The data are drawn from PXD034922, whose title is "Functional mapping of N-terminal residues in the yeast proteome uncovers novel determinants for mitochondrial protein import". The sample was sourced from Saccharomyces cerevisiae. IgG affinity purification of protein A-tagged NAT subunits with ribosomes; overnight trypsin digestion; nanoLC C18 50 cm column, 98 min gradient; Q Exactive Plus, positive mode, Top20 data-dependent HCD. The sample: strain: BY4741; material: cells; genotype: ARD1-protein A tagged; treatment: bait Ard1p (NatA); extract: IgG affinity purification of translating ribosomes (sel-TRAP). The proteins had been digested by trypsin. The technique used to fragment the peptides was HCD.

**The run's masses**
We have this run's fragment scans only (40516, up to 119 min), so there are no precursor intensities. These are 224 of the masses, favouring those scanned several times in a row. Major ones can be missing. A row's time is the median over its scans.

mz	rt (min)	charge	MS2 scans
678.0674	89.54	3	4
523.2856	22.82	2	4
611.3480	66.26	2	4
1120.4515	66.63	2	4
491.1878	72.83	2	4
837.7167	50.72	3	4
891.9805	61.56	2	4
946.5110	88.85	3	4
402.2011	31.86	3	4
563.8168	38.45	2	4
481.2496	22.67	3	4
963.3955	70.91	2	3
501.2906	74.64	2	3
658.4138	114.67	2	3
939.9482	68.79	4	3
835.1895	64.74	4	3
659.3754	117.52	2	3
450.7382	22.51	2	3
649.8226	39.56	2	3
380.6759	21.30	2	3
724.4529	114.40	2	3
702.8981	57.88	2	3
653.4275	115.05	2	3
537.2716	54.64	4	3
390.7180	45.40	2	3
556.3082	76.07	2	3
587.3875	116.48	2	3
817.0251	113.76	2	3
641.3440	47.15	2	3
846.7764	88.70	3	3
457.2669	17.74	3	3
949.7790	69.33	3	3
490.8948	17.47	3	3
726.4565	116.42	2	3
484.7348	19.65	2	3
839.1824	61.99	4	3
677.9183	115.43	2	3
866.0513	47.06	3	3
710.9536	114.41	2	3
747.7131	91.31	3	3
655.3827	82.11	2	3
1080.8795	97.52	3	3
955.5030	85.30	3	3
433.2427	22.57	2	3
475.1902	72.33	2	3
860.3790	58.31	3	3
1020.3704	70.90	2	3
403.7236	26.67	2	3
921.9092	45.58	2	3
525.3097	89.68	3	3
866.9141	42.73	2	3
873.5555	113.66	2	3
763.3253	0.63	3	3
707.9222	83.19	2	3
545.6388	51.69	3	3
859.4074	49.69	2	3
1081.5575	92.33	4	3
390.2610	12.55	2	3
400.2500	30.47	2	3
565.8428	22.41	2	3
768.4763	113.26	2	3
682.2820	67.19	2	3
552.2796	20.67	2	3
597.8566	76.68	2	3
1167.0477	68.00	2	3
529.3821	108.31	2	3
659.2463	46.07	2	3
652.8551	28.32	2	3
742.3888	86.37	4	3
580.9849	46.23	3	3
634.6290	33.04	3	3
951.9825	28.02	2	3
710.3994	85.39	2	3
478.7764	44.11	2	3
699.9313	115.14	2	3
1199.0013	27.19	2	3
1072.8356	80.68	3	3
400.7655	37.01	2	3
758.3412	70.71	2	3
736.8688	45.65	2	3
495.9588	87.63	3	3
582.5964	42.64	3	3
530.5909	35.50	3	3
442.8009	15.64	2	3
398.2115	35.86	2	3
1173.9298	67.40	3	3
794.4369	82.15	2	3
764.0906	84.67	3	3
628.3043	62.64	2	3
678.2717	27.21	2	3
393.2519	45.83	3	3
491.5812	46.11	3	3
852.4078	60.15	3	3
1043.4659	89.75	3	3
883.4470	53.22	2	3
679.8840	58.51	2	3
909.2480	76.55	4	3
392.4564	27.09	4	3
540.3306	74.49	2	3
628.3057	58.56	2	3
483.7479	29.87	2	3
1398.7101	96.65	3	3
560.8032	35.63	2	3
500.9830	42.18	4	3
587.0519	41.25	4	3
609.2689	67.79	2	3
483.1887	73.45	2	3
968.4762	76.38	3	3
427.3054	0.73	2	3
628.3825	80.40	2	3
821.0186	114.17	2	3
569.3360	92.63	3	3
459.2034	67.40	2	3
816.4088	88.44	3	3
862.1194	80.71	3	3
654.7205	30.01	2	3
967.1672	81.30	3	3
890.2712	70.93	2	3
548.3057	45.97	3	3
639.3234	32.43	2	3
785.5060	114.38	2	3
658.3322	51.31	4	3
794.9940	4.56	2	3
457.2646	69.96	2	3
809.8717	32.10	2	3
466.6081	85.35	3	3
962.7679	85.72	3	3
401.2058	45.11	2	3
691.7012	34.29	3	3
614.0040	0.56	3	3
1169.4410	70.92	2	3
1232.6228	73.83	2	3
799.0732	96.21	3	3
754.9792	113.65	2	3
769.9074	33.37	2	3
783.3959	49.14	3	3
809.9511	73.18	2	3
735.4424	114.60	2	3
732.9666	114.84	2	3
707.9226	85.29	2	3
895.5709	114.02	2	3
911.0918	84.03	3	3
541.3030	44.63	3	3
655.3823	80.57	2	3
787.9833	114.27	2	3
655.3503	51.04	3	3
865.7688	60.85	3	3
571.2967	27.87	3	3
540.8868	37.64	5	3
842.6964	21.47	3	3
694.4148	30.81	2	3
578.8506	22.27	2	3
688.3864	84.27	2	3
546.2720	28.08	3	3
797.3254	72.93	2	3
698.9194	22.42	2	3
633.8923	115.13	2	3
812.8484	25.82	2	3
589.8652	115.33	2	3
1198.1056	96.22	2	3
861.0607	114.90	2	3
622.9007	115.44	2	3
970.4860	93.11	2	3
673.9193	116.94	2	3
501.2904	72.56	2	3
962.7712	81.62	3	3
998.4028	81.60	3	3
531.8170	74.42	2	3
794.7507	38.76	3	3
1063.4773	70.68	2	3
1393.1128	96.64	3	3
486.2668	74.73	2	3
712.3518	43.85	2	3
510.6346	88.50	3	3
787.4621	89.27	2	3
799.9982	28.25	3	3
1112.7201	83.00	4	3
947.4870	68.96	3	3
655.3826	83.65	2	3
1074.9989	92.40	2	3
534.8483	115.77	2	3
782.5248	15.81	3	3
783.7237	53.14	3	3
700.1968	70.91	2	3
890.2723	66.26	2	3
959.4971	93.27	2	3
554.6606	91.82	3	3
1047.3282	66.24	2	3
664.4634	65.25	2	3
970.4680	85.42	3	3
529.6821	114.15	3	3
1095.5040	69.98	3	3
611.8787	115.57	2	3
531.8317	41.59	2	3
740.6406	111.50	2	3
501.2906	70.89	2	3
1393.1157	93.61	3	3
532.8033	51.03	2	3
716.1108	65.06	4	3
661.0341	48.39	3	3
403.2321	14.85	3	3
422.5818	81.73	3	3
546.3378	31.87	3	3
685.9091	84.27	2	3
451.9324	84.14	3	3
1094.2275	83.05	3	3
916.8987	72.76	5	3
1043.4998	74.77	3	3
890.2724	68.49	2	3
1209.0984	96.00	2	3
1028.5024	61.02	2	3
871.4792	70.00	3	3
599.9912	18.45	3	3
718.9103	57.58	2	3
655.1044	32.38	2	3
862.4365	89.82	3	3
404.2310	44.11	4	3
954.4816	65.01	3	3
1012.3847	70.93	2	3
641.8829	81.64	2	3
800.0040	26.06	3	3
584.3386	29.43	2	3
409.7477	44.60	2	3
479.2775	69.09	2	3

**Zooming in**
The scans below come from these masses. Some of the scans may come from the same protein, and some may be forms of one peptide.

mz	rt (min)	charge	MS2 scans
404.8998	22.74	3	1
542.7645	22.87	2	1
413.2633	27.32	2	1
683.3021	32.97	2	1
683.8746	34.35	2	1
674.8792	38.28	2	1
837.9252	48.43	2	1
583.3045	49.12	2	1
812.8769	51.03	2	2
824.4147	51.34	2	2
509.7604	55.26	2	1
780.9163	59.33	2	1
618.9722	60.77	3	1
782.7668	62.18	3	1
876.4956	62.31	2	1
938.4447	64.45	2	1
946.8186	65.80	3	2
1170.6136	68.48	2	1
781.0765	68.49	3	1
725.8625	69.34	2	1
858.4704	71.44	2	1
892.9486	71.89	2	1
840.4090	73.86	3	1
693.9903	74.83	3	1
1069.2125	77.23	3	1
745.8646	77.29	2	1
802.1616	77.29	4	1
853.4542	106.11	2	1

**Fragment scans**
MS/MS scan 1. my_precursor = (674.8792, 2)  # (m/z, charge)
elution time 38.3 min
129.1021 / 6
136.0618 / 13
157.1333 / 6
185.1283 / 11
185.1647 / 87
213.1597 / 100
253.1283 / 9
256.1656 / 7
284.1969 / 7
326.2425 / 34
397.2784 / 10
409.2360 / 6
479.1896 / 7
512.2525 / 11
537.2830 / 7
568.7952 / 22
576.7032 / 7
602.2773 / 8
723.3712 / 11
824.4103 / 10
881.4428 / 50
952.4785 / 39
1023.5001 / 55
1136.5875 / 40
Peptide candidates:
- LVLAAGTWQRPH (confidence 99%)
Protein: Elongation factor 3A (YEF3, P16521)
Labelled peaks: 253.1283 [y2], 409.2360 [y3], 537.2830 [y4], 723.3712 [y5], 824.4103 [y6], 881.4428 [y7], 952.4785 [y8], 1023.5001 [y9], 512.2525 [y9²⁺], 1136.5875 [y10], 568.7952 [y10²⁺], 213.1597 [b2], 326.2425 [b3], 397.2784 [b4], 185.1647 [a2], 157.1333 [int(LA-CO)], 185.1283 [int(LA)], 256.1656 [int(LAA)], 284.1969 [int(VLA)]

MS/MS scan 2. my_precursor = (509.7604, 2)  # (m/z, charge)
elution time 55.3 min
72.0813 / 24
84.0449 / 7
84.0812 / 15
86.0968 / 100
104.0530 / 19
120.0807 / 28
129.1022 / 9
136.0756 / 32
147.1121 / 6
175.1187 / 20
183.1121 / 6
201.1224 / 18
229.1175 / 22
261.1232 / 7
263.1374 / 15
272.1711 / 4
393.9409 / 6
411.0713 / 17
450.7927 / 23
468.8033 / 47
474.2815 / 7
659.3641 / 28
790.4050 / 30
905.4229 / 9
Peptide candidates:
- LDMGQWIR (confidence 99%)
Protein: Pre-mRNA-splicing factor CLF1 (CLF1, Q12309)
Labelled peaks: 175.1187 [y1], 474.2815 [y3], 659.3641 [y5], 790.4050 [y6], 905.4229 [y7], 229.1175 [b2], 201.1224 [a2], 84.0449 [imm Q-NH3], 86.0968 [imm L/I], 104.0530 [imm M]

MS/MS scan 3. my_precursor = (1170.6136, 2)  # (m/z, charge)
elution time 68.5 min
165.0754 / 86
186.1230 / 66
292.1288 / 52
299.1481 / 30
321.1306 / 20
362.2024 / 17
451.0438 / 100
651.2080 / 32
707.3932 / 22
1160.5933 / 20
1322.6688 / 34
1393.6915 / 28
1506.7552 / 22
Peptide candidates:
- YQLSQTLLAYDNNIELVTNK (confidence 90%)
Protein: RQC trigger complex subunit CUE3 (CUE3, P53137)
Labelled peaks: 362.2024 [y3], 1393.6915 [y12], 292.1288 [b2]

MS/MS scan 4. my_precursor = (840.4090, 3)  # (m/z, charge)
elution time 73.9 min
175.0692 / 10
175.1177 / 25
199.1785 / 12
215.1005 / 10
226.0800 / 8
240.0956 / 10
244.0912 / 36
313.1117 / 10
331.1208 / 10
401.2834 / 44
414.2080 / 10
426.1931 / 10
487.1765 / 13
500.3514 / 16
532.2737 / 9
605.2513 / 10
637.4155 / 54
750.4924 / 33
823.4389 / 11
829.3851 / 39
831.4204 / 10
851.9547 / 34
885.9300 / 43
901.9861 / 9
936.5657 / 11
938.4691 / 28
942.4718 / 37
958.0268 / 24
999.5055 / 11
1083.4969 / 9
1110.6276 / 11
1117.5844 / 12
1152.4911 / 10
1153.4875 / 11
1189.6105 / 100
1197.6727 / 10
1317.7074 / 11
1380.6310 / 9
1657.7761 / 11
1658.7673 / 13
Peptide candidates:
- SSSSSSILLDDDDSSSWLHVLIR (confidence 90%)
Protein: Pre-tRNA-processing protein PTA1 (PTA1, Q01329)
Labelled peaks: 175.1177 [y1], 401.2834 [y3], 500.3514 [y4], 637.4155 [y5], 750.4924 [y6], 936.5657 [y7], 1110.6276 [y9], 1197.6727 [y10], 1657.7761 [y14], 829.3851 [y14²⁺], 885.9300 [y15²⁺], 942.4718 [y16²⁺], 175.0692 [b2], 244.0912 [b3-H2O], 331.1208 [b4-H2O], 1658.7673 [y14 M+1]

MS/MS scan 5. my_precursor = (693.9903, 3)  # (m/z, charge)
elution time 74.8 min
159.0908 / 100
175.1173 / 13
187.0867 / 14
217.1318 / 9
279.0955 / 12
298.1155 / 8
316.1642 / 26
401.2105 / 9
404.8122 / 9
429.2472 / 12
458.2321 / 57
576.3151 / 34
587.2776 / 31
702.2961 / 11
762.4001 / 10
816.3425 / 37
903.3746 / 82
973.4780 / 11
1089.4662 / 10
Peptide candidates:
- FPAFIWQTWSNDEGPER (confidence 99%)
Protein: Putative glycosyltransferase HOC1 (HOC1, P47124)
Labelled peaks: 175.1173 [y1], 401.2105 [y3], 458.2321 [y4], 587.2776 [y5], 702.2961 [y6], 816.3425 [y7], 903.3746 [y8], 1089.4662 [y9], 316.1642 [b3], 576.3151 [b5], 762.4001 [b6], 973.4780 [b8-H2O], 217.1318 [a2], 429.2472 [int(PAFI)], 159.0908 [imm W]

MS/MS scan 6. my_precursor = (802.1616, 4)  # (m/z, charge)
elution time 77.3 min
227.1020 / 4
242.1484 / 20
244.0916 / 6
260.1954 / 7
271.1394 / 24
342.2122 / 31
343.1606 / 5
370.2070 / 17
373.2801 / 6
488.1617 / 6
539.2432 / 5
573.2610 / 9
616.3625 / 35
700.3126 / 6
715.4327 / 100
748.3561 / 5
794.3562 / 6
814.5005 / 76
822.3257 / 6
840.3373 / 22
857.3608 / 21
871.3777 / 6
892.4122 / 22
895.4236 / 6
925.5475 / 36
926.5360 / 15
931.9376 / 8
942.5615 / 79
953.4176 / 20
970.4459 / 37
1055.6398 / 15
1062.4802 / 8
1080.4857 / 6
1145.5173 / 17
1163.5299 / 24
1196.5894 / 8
Peptide candidates:
- VGNVGEDDAIPEVSHAGDVSTTLQVVNELLK (confidence 90%)
Protein: Elongation factor 3A (YEF3, P16521)
Labelled peaks: 260.1954 [y2], 373.2801 [y3], 616.3625 [y5], 715.4327 [y6], 814.5005 [y7], 942.5615 [y8], 1055.6398 [y9], 271.1394 [b3], 370.2070 [b4], 857.3608 [b9], 970.4459 [b10], 539.2432 [b6-NH3], 840.3373 [b9-NH3], 953.4176 [b10-NH3], 342.2122 [a4], 227.1020 [int(PE)], 242.1484 [int(LQ)], 244.0916 [int(NE)], 343.1606 [int(VNE)]

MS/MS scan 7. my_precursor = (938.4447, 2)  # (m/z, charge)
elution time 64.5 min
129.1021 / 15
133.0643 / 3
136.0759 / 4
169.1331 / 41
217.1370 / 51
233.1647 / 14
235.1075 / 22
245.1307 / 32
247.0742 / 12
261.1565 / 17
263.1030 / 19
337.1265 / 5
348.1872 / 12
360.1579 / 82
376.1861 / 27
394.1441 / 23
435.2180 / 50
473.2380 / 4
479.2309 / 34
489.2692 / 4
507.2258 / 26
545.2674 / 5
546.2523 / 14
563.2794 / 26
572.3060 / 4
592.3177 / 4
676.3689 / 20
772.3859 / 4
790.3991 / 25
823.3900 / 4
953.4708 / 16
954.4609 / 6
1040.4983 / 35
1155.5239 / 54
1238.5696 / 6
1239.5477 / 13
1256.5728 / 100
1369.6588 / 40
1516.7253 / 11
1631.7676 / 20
Peptide candidates:
- LMDFLTDSYNLQSSNK (confidence 99%)
Protein: Nucleolar complex protein 4 (NOC4, Q06512)
Labelled peaks: 261.1565 [y2], 348.1872 [y3], 435.2180 [y4], 563.2794 [y5], 676.3689 [y6], 790.3991 [y7], 953.4708 [y8], 1040.4983 [y9], 1155.5239 [y10], 1256.5728 [y11], 1369.6588 [y12], 1516.7253 [y13], 1631.7676 [y14], 245.1307 [b2], 360.1579 [b3], 507.2258 [b4], 129.1021 [y1-H2O], 545.2674 [y5-H2O], 546.2523 [y5-NH3], 772.3859 [y7-H2O], 1238.5696 [y11-H2O], 1239.5477 [y11-NH3], 217.1370 [a2], 479.2309 [a4], 235.1075 [int(DF-CO)], 247.0742 [int(MD)], 263.1030 [int(DF)], 376.1861 [int(DFL)], 394.1441 [int(MDF)], 136.0759 [imm Y]

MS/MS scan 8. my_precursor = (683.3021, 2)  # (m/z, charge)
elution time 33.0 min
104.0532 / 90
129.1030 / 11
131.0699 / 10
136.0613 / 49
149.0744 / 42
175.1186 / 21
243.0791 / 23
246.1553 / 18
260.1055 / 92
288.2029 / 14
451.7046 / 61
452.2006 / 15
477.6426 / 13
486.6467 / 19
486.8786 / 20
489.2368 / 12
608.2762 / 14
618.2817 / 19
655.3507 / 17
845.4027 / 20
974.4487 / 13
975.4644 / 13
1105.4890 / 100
Peptide candidates:
- MQMENIENEAR via the M+1 peak (confidence 99%)
Protein: Protein BNI1 (BNI1, P41832)
Labelled peaks: 175.1186 [y1], 246.1553 [y2], 489.2368 [y4], 618.2817 [y5], 845.4027 [y7], 974.4487 [y8], 1105.4890 [y9], 260.1055 [b2], 608.2762 [y10-H2O²⁺], 243.0791 [b2-NH3], 104.0532 [imm M]

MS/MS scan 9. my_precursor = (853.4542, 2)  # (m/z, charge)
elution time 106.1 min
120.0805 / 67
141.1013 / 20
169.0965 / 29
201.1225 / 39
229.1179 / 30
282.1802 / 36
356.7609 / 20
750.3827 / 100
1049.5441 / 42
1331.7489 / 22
Peptide candidates:
- DLFPALWIPDLFMK (confidence 60%)
- something else (confidence 40%)
Protein: Ribonucleoside-diphosphate reductase large chain 1 (RNR1, P21524) (or a close relative), if the peptide is right
Labelled peaks: 750.3827 [y6], 1049.5441 [y8], 229.1179 [b2], 201.1225 [a2], 141.1013 [int(PA-CO)], 169.0965 [int(PA)], 282.1802 [int(PAL)], 120.0805 [imm F]

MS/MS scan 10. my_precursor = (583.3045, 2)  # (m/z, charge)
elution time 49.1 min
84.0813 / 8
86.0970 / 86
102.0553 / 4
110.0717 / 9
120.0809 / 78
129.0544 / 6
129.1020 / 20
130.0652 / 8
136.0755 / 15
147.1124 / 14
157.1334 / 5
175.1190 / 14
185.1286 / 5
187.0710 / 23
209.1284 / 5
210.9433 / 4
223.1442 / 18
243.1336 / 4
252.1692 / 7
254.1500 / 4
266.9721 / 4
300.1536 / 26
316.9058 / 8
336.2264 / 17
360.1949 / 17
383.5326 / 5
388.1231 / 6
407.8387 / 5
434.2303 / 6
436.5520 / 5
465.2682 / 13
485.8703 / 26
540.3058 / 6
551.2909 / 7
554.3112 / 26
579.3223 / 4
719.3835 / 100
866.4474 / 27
Peptide candidates:
- EGIFPANYVR (confidence 99%)
Protein: Protein YSC84 (YSC84, P32793)
Labelled peaks: 175.1190 [y1], 551.2909 [y4], 719.3835 [y6], 360.1949 [y6²⁺], 866.4474 [y7], 187.0710 [b2], 300.1536 [b3], 102.0553 [a1], 86.0970 [imm L/I], 120.0809 [imm F], 136.0755 [imm Y]

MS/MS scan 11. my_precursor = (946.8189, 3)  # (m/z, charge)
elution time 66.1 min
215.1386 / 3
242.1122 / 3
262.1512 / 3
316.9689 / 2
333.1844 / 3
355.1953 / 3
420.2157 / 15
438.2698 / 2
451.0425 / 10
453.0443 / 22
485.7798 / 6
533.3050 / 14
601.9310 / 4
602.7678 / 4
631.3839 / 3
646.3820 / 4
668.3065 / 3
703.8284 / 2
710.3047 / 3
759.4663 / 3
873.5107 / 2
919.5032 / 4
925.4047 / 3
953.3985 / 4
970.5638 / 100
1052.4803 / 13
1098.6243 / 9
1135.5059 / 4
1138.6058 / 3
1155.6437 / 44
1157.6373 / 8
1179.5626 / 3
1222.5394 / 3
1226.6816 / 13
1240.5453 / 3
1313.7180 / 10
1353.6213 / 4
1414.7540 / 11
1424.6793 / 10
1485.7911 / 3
Peptide candidates: unassigned

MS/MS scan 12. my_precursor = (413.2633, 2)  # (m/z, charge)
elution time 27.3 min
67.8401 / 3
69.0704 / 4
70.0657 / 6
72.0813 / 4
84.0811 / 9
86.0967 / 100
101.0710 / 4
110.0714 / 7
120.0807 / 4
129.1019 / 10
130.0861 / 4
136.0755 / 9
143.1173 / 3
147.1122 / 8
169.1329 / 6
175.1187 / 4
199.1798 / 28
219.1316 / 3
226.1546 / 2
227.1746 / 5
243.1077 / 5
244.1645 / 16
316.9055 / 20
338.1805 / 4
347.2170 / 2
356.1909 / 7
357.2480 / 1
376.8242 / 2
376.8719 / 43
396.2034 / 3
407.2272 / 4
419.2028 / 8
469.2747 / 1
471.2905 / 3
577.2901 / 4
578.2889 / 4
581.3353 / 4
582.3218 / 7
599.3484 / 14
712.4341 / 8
Peptide candidates:
- ILQNLPK (confidence 99%)
Protein: Putative glycosyltransferase HOC1 (HOC1, P47124)
Labelled peaks: 147.1122 [y1], 244.1645 [y2], 357.2480 [y3], 471.2905 [y4], 599.3484 [y5], 712.4341 [y6], 227.1746 [b2], 469.2747 [b4], 129.1019 [y1-H2O], 130.0861 [y1-NH3], 226.1546 [y2-H2O], 582.3218 [y5-NH3], 199.1798 [a2], 243.1077 [int(QN)], 356.1909 [int(LQN)], 70.0657 [imm P], 84.0811 [imm K-NH3], 86.0967 [imm L/I], 101.0710 [imm Q]

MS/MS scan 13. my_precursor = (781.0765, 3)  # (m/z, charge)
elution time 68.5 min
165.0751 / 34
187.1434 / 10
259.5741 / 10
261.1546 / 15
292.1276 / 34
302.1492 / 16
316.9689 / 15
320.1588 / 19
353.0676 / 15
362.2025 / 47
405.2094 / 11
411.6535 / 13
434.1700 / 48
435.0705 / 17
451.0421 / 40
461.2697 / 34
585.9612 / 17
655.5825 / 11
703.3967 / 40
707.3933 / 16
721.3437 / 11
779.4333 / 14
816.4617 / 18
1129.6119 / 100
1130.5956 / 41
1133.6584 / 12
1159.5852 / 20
Peptide candidates:
- YQLSQTLLAYDNNIELVTNK via the M+1 peak (confidence 90%)
Protein: RQC trigger complex subunit CUE3 (CUE3, P53137)
Labelled peaks: 261.1546 [y2], 362.2025 [y3], 461.2697 [y4], 703.3967 [y6], 1159.5852 [y10], 292.1276 [b2], 405.2094 [b3], 721.3437 [b6]

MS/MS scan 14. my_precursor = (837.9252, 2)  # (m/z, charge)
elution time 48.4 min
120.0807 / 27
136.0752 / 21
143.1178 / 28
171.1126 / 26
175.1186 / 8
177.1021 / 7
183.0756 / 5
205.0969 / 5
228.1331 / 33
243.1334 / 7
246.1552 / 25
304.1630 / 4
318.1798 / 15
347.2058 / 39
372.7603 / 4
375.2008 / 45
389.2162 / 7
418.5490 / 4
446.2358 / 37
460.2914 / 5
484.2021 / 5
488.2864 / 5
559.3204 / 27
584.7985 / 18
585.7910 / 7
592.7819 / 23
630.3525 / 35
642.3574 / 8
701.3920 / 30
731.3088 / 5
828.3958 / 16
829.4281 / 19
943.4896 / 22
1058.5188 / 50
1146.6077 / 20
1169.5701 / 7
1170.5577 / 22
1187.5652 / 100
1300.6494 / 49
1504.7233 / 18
Peptide candidates:
- AVGFIEDNQAAIAEAR (confidence 99%)
Protein: a variant or close relative of ATP-dependent 6-phosphofructokinase subunit beta (PFK2, P16862)
Labelled peaks: 175.1186 [y1], 246.1552 [y2], 446.2358 [y4], 559.3204 [y5], 630.3525 [y6], 701.3920 [y7], 943.4896 [y9], 1058.5188 [y10], 1187.5652 [y11], 1504.7233 [y14], 171.1126 [b2], 228.1331 [b3], 375.2008 [b4], 488.2864 [b5], 1300.6494 [b13], 828.3958 [b8-H2O], 143.1178 [a2], 347.2058 [a4], 460.2914 [a5], 177.1021 [int(GF-CO)], 205.0969 [int(GF)], 243.1334 [int(IE)], 304.1630 [int(VGF)], 318.1798 [int(GFI)], 120.0807 [imm F]

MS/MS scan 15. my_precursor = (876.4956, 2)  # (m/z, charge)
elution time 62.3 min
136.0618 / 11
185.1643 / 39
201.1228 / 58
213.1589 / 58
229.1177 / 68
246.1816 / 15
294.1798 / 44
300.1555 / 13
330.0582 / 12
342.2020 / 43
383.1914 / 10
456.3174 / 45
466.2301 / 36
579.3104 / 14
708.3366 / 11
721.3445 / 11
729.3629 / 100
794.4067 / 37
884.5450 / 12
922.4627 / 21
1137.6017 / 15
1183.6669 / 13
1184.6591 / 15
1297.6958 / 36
Peptide candidates:
- VIEINGGNADISLPIVK (confidence 90%)
Protein: RQC trigger complex subunit CUE3 (CUE3, P53137)
Labelled peaks: 246.1816 [y2], 456.3174 [y4], 884.5450 [y8], 1183.6669 [y12], 213.1589 [b2], 342.2020 [b3], 185.1643 [a2], 300.1555 [int(ADI)]

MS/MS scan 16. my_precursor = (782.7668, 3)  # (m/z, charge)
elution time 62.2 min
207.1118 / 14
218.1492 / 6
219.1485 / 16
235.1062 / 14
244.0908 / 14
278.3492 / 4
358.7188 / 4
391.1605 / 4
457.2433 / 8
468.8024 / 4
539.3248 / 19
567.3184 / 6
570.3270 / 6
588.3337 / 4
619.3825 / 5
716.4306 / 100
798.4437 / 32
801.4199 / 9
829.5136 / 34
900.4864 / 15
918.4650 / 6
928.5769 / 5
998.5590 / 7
Peptide candidates:
- SFVKPNQVFGADQVIPPYVLK (confidence 90%)
Protein: Protein YSC84 (YSC84, P32793)
Labelled peaks: 619.3825 [y5], 716.4306 [y6], 358.7188 [y6²⁺], 829.5136 [y7], 928.5769 [y8], 235.1062 [b2], 801.4199 [b7], 900.4864 [b8], 207.1118 [a2], 244.0908 [int(DQ)], 391.1605 [int(FGAD)], 457.2433 [int(PPYV)], 570.3270 [int(PPYVL)]

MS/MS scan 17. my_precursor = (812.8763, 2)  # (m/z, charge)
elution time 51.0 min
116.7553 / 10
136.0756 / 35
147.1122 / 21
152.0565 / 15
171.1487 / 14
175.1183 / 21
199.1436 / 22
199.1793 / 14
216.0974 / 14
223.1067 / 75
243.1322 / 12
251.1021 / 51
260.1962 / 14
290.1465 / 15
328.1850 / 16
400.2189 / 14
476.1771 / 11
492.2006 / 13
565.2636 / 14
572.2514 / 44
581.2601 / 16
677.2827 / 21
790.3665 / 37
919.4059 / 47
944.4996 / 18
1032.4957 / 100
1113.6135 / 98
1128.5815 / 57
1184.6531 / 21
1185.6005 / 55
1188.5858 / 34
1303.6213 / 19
Peptide candidates:
- SYADGVLELNASDDR (confidence 99%)
Protein: Replication factor C subunit 4 (RFC4, P40339)
Labelled peaks: 175.1183 [y1], 290.1465 [y2], 492.2006 [y4], 677.2827 [y6], 790.3665 [y7], 919.4059 [y8], 1032.4957 [y9], 1188.5858 [y11], 1303.6213 [y12], 251.1021 [b2], 476.1771 [b5-H2O], 223.1067 [a2], 243.1322 [int(LE)], 136.0756 [imm Y]

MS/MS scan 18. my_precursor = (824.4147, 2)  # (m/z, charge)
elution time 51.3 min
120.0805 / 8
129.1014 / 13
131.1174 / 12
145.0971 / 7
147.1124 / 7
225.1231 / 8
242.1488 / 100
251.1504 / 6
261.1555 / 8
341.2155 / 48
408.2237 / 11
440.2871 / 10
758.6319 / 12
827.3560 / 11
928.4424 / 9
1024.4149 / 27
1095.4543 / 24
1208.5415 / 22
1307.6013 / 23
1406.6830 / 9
Peptide candidates:
- IQVVIASDESSHLSY (confidence 90%)
Protein: Uncharacterized protein YHR127W (YHR127W, P38833)
Labelled peaks: 1024.4149 [y9], 1095.4543 [y10], 1208.5415 [y11], 1307.6013 [y12], 1406.6830 [y13], 242.1488 [b2], 341.2155 [b3], 440.2871 [b4], 225.1231 [b2-NH3], 251.1504 [int(HL)]

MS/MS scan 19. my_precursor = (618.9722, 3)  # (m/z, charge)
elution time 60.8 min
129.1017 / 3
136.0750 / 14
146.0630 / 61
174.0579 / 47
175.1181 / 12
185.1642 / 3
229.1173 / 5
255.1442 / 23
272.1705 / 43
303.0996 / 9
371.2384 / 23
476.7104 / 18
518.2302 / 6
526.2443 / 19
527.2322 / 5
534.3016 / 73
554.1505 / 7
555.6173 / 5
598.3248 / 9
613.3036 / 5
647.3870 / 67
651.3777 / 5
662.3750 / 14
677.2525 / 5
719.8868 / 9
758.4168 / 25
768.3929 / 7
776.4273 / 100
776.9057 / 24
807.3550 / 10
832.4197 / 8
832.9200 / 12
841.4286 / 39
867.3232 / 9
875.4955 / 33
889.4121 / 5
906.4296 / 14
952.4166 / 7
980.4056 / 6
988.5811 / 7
Peptide candidates:
- EIYKIVDDEVVMDMR (confidence 60%)
- something else (confidence 40%)
Protein: ATP-dependent DNA helicase RRM3 (RRM3, P38766), if the peptide is right
Labelled peaks: 175.1181 [y1], 534.3016 [b4], 647.3870 [b5], 613.3036 [precursor-NH3³⁺], 136.0750 [imm Y]

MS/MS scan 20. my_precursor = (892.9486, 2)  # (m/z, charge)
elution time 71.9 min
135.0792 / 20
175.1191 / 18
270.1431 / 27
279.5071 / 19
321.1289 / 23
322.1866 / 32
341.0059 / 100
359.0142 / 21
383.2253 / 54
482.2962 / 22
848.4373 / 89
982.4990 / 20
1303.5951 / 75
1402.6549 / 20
Peptide candidates:
- TPALVFEYVDNVDFR (confidence 90%)
Protein: Casein kinase II subunit alpha (CKA1, P15790)
Labelled peaks: 175.1191 [y1], 322.1866 [y2], 1303.5951 [y10], 1402.6549 [y11], 270.1431 [b3], 383.2253 [b4], 482.2962 [b5]

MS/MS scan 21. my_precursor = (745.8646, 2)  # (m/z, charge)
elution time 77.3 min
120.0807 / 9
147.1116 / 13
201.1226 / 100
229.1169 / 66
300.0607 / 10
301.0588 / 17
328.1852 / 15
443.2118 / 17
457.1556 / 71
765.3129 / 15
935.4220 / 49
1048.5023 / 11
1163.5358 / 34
Peptide candidates:
- DLVDLGIWDEGMK (confidence 99%)
Protein: Ribonucleoside-diphosphate reductase large chain 1 (RNR1, P21524)
Labelled peaks: 147.1116 [y1], 765.3129 [y6], 935.4220 [y8], 1048.5023 [y9], 1163.5358 [y10], 229.1169 [b2], 328.1852 [b3], 443.2118 [b4], 201.1226 [a2]

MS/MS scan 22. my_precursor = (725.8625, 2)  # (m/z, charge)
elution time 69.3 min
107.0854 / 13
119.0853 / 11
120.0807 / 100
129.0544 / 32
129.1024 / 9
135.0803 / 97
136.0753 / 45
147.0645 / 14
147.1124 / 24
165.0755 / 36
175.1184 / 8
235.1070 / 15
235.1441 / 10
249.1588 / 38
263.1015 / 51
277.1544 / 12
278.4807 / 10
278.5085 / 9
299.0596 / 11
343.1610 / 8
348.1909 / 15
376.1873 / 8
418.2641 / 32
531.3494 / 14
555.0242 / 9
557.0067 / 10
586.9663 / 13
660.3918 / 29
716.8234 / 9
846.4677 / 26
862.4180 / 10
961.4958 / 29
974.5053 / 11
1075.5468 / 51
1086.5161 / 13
Peptide candidates:
- FDINDWEIGTIK (confidence 99%)
Protein: Protein translocation protein SEC63 (SEC63, P14906)
Labelled peaks: 147.1124 [y1], 418.2641 [y4], 531.3494 [y5], 660.3918 [y6], 846.4677 [y7], 961.4958 [y8], 1075.5468 [y9], 263.1015 [b2], 376.1873 [b3], 129.1024 [y1-H2O], 235.1070 [a2], 348.1909 [a3], 343.1610 [int(DIN)], 120.0807 [imm F]

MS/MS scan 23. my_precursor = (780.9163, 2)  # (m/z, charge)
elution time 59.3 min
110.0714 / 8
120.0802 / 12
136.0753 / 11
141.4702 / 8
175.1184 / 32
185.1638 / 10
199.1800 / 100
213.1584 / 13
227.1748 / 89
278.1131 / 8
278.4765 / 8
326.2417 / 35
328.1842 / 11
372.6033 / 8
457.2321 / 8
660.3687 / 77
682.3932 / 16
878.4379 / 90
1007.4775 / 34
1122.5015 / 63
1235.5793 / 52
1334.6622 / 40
Peptide candidates:
- LIVLDEPTNYLDR (confidence 65%)
- LLVLDEPTNYLDR (confidence 30%)
Mass alone cannot separate the I and L versions.
Protein: Elongation factor 3A (YEF3, P16521) (or a close relative)
Labelled peaks (top candidate): 175.1184 [y1], 878.4379 [y7], 1007.4775 [y8], 1122.5015 [y9], 1235.5793 [y10], 1334.6622 [y11], 227.1748 [b2], 326.2417 [b3], 199.1800 [a2], 185.1638 [int(IV-CO)], 213.1584 [int(IV)], 278.1131 [int(NY)], 328.1842 [int(VLD)], 136.0753 [imm Y]

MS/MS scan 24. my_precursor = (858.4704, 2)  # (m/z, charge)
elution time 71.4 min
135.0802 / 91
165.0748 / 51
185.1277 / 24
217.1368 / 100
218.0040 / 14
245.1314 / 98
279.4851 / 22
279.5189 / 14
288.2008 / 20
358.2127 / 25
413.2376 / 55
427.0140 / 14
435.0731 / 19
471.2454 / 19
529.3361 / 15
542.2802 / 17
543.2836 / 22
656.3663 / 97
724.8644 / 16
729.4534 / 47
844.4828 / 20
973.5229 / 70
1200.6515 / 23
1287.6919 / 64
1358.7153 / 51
Peptide candidates:
- MLLASNLEDSIQILR (confidence 99%)
Protein: Replication factor C subunit 4 (RFC4, P40339)
Labelled peaks: 288.2008 [y2], 529.3361 [y4], 729.4534 [y6], 844.4828 [y7], 973.5229 [y8], 1200.6515 [y10], 1287.6919 [y11], 1358.7153 [y12], 245.1314 [b2], 358.2127 [b3], 217.1368 [a2], 185.1277 [int(LA)]

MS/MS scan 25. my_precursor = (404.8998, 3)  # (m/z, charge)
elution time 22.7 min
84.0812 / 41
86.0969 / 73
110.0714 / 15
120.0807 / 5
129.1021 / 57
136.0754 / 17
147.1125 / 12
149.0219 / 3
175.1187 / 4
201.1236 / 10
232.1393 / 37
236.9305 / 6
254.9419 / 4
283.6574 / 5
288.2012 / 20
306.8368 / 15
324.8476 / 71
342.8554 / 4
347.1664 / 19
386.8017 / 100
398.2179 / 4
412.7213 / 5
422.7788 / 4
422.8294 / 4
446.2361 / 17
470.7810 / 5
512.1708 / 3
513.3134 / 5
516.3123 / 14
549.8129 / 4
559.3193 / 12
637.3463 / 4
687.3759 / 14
Peptide candidates:
- KLFHGALVDGR (confidence 99%)
Protein: Uncharacterized protein YHR127W (YHR127W, P38833)
Labelled peaks: 175.1187 [y1], 232.1393 [y2], 347.1664 [y3], 446.2361 [y4], 559.3193 [y5], 687.3759 [y7], 412.7213 [y8²⁺], 283.6574 [b5-NH3²⁺], 637.3463 [b6-NH3], 398.2179 [int(LFH)], 84.0812 [imm K-NH3], 86.0969 [imm L/I], 110.0714 [imm H], 120.0807 [imm F]

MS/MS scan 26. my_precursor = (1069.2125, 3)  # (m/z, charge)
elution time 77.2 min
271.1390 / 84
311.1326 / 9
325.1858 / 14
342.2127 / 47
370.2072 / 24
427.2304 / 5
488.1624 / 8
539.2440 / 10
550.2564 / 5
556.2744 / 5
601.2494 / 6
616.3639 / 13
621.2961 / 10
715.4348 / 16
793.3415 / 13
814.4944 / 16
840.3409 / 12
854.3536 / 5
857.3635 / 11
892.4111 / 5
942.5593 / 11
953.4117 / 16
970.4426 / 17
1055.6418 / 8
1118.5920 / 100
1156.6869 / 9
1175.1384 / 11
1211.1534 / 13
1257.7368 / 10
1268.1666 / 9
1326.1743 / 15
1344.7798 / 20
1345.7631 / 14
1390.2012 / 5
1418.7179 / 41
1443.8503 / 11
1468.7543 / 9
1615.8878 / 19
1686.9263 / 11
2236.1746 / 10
Same neutral mass as scan 6, at another charge and at about the same time. Shared peaks include that scan's b4, b9, b10, y5, y6, y7, y8 and y9.
Peptide candidates:
- VGNVGEDDAIPEVSHAGDVSTTLQVVNELLK (confidence 99%)
Protein: Elongation factor 3A (YEF3, P16521)
Labelled peaks: 616.3639 [y5], 715.4348 [y6], 814.4944 [y7], 942.5593 [y8], 1055.6418 [y9], 1156.6869 [y10], 1257.7368 [y11], 1344.7798 [y12], 1443.8503 [y13], 1615.8878 [y15], 1686.9263 [y16], 2236.1746 [y21], 1118.5920 [y21²⁺], 1175.1384 [y22²⁺], 1268.1666 [y24²⁺], 1390.2012 [y26²⁺], 1418.7179 [y27²⁺], 271.1390 [b3], 370.2072 [b4], 427.2304 [b5], 556.2744 [b6], 857.3635 [b9], 970.4426 [b10], 539.2440 [b6-NH3], 840.3409 [b9-NH3], 953.4117 [b10-NH3], 342.2127 [a4], 621.2961 [int(PEVSHA)]

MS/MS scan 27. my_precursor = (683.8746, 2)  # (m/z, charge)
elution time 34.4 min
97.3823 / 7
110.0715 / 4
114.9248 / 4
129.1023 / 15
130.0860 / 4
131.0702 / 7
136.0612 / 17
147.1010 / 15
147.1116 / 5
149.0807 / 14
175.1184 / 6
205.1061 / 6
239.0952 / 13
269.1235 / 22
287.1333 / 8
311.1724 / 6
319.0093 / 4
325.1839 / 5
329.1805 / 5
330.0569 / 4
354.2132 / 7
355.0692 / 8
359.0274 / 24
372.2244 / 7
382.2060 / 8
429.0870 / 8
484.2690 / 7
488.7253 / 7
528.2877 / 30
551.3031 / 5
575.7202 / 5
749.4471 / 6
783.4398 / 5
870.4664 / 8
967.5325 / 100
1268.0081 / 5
Peptide candidates:
- AAGSLPSGVVPQQR (confidence 90%)
Protein: Protein BCH2 (BCH2, P36122)
Labelled peaks: 175.1184 [y1], 528.2877 [y4], 783.4398 [y7], 870.4664 [y8], 967.5325 [y9], 484.2690 [y9²⁺], 287.1333 [b4], 269.1235 [b4-H2O], 382.2060 [b5-H2O], 325.1839 [int(VPQ)], 329.1805 [int(AGSL)]

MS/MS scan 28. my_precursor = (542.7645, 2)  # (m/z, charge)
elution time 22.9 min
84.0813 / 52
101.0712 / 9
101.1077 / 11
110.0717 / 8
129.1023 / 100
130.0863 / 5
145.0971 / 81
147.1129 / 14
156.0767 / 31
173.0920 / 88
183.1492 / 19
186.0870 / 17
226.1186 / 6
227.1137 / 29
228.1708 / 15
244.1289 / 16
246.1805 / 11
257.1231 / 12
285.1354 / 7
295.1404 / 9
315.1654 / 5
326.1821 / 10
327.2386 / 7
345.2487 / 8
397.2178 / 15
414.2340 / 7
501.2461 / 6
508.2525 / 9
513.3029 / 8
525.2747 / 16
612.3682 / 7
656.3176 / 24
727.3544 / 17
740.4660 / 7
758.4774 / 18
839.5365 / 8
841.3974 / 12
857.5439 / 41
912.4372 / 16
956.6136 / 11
Peptide candidates:
- TAANAMQAVAH (confidence 99%)
Protein: Elongation factor 3A (YEF3, P16521)
Labelled peaks: 156.0767 [y1], 227.1137 [y2], 326.1821 [y3], 397.2178 [y4], 525.2747 [y5], 656.3176 [y6], 727.3544 [y7], 841.3974 [y8], 912.4372 [y9], 173.0920 [b2], 244.1289 [b3], 508.2525 [y5-NH3], 226.1186 [b3-H2O], 145.0971 [a2], 186.0870 [int(AN)], 257.1231 [int(AAN)], 101.0712 [imm Q], 110.0717 [imm H]

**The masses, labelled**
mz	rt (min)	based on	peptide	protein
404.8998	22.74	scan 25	KLFHGALVDGR	YHR127W
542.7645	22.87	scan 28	TAANAMQAVAH	YEF3
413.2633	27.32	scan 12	ILQNLPK	HOC1
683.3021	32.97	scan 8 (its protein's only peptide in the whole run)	MQMENIENEAR via the M+1 peak	BNI1 (rests on one peptide)
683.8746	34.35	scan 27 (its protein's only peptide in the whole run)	AAGSLPSGVVPQQR	BCH2 (rests on one peptide)
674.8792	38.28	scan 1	LVLAAGTWQRPH	YEF3
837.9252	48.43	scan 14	AVGFIEDNQAAIAEAR	a variant or close relative of PFK2
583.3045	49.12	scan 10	EGIFPANYVR	YSC84
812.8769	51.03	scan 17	SYADGVLELNASDDR	RFC4
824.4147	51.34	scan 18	IQVVIASDESSHLSY	YHR127W
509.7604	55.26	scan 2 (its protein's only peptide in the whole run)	LDMGQWIR	CLF1 (rests on one peptide)
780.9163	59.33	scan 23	LIVLDEPTNYLDR (I or L uncertain)	YEF3 (or a close relative)
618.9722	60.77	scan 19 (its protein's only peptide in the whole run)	EIYKIVDDEVVMDMR (uncertain)	RRM3, if the peptide is right (rests on one peptide)
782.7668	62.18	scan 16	SFVKPNQVFGADQVIPPYVLK	YSC84
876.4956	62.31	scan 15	VIEINGGNADISLPIVK	CUE3
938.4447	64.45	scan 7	LMDFLTDSYNLQSSNK	NOC4
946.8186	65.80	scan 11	unlabelled	-
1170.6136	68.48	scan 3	YQLSQTLLAYDNNIELVTNK	CUE3
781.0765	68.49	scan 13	YQLSQTLLAYDNNIELVTNK via the M+1 peak	CUE3
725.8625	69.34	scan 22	FDINDWEIGTIK	SEC63
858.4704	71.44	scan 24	MLLASNLEDSIQILR	RFC4
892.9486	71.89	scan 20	TPALVFEYVDNVDFR	CKA1
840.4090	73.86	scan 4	SSSSSSILLDDDDSSSWLHVLIR	PTA1
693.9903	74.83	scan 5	FPAFIWQTWSNDEGPER	HOC1
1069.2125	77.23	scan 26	VGNVGEDDAIPEVSHAGDVSTTLQVVNELLK	YEF3
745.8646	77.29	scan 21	DLVDLGIWDEGMK	RNR1
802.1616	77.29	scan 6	VGNVGEDDAIPEVSHAGDVSTTLQVVNELLK	YEF3
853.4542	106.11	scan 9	DLFPALWIPDLFMK (uncertain)	RNR1 (or a close relative), if the peptide is right

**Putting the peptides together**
- Scans 1, 6, 23, 26 and 28: 4 peptides of Elongation factor 3A (YEF3, P16521). These scans cover residues 63-73, 320-350 and 905-929 of its 1044 residues. 1 of the peptides could also come from a close relative.
- Scans 3, 13 and 15: 2 peptides of RQC trigger complex subunit CUE3 (CUE3, P53137). These scans cover residues 8-24 and 334-353 of its 624 residues.
- Scans 5 and 12: 2 peptides of Putative glycosyltransferase HOC1 (HOC1, P47124). These scans cover residues 44-50 and 130-146 of its 396 residues.
- Scans 10 and 16: 2 peptides of Protein YSC84 (YSC84, P32793). These scans cover residues 24-44 and 457-466 of its 468 residues.
- Scans 17 and 24: 2 peptides of Replication factor C subunit 4 (RFC4, P40339). These scans cover residues 70-84 and 239-253 of its 323 residues.
- Scans 18 and 25: 2 peptides of Uncharacterized protein YHR127W (YHR127W, P38833). These scans cover residues 217-227 and 229-243 of its 243 residues.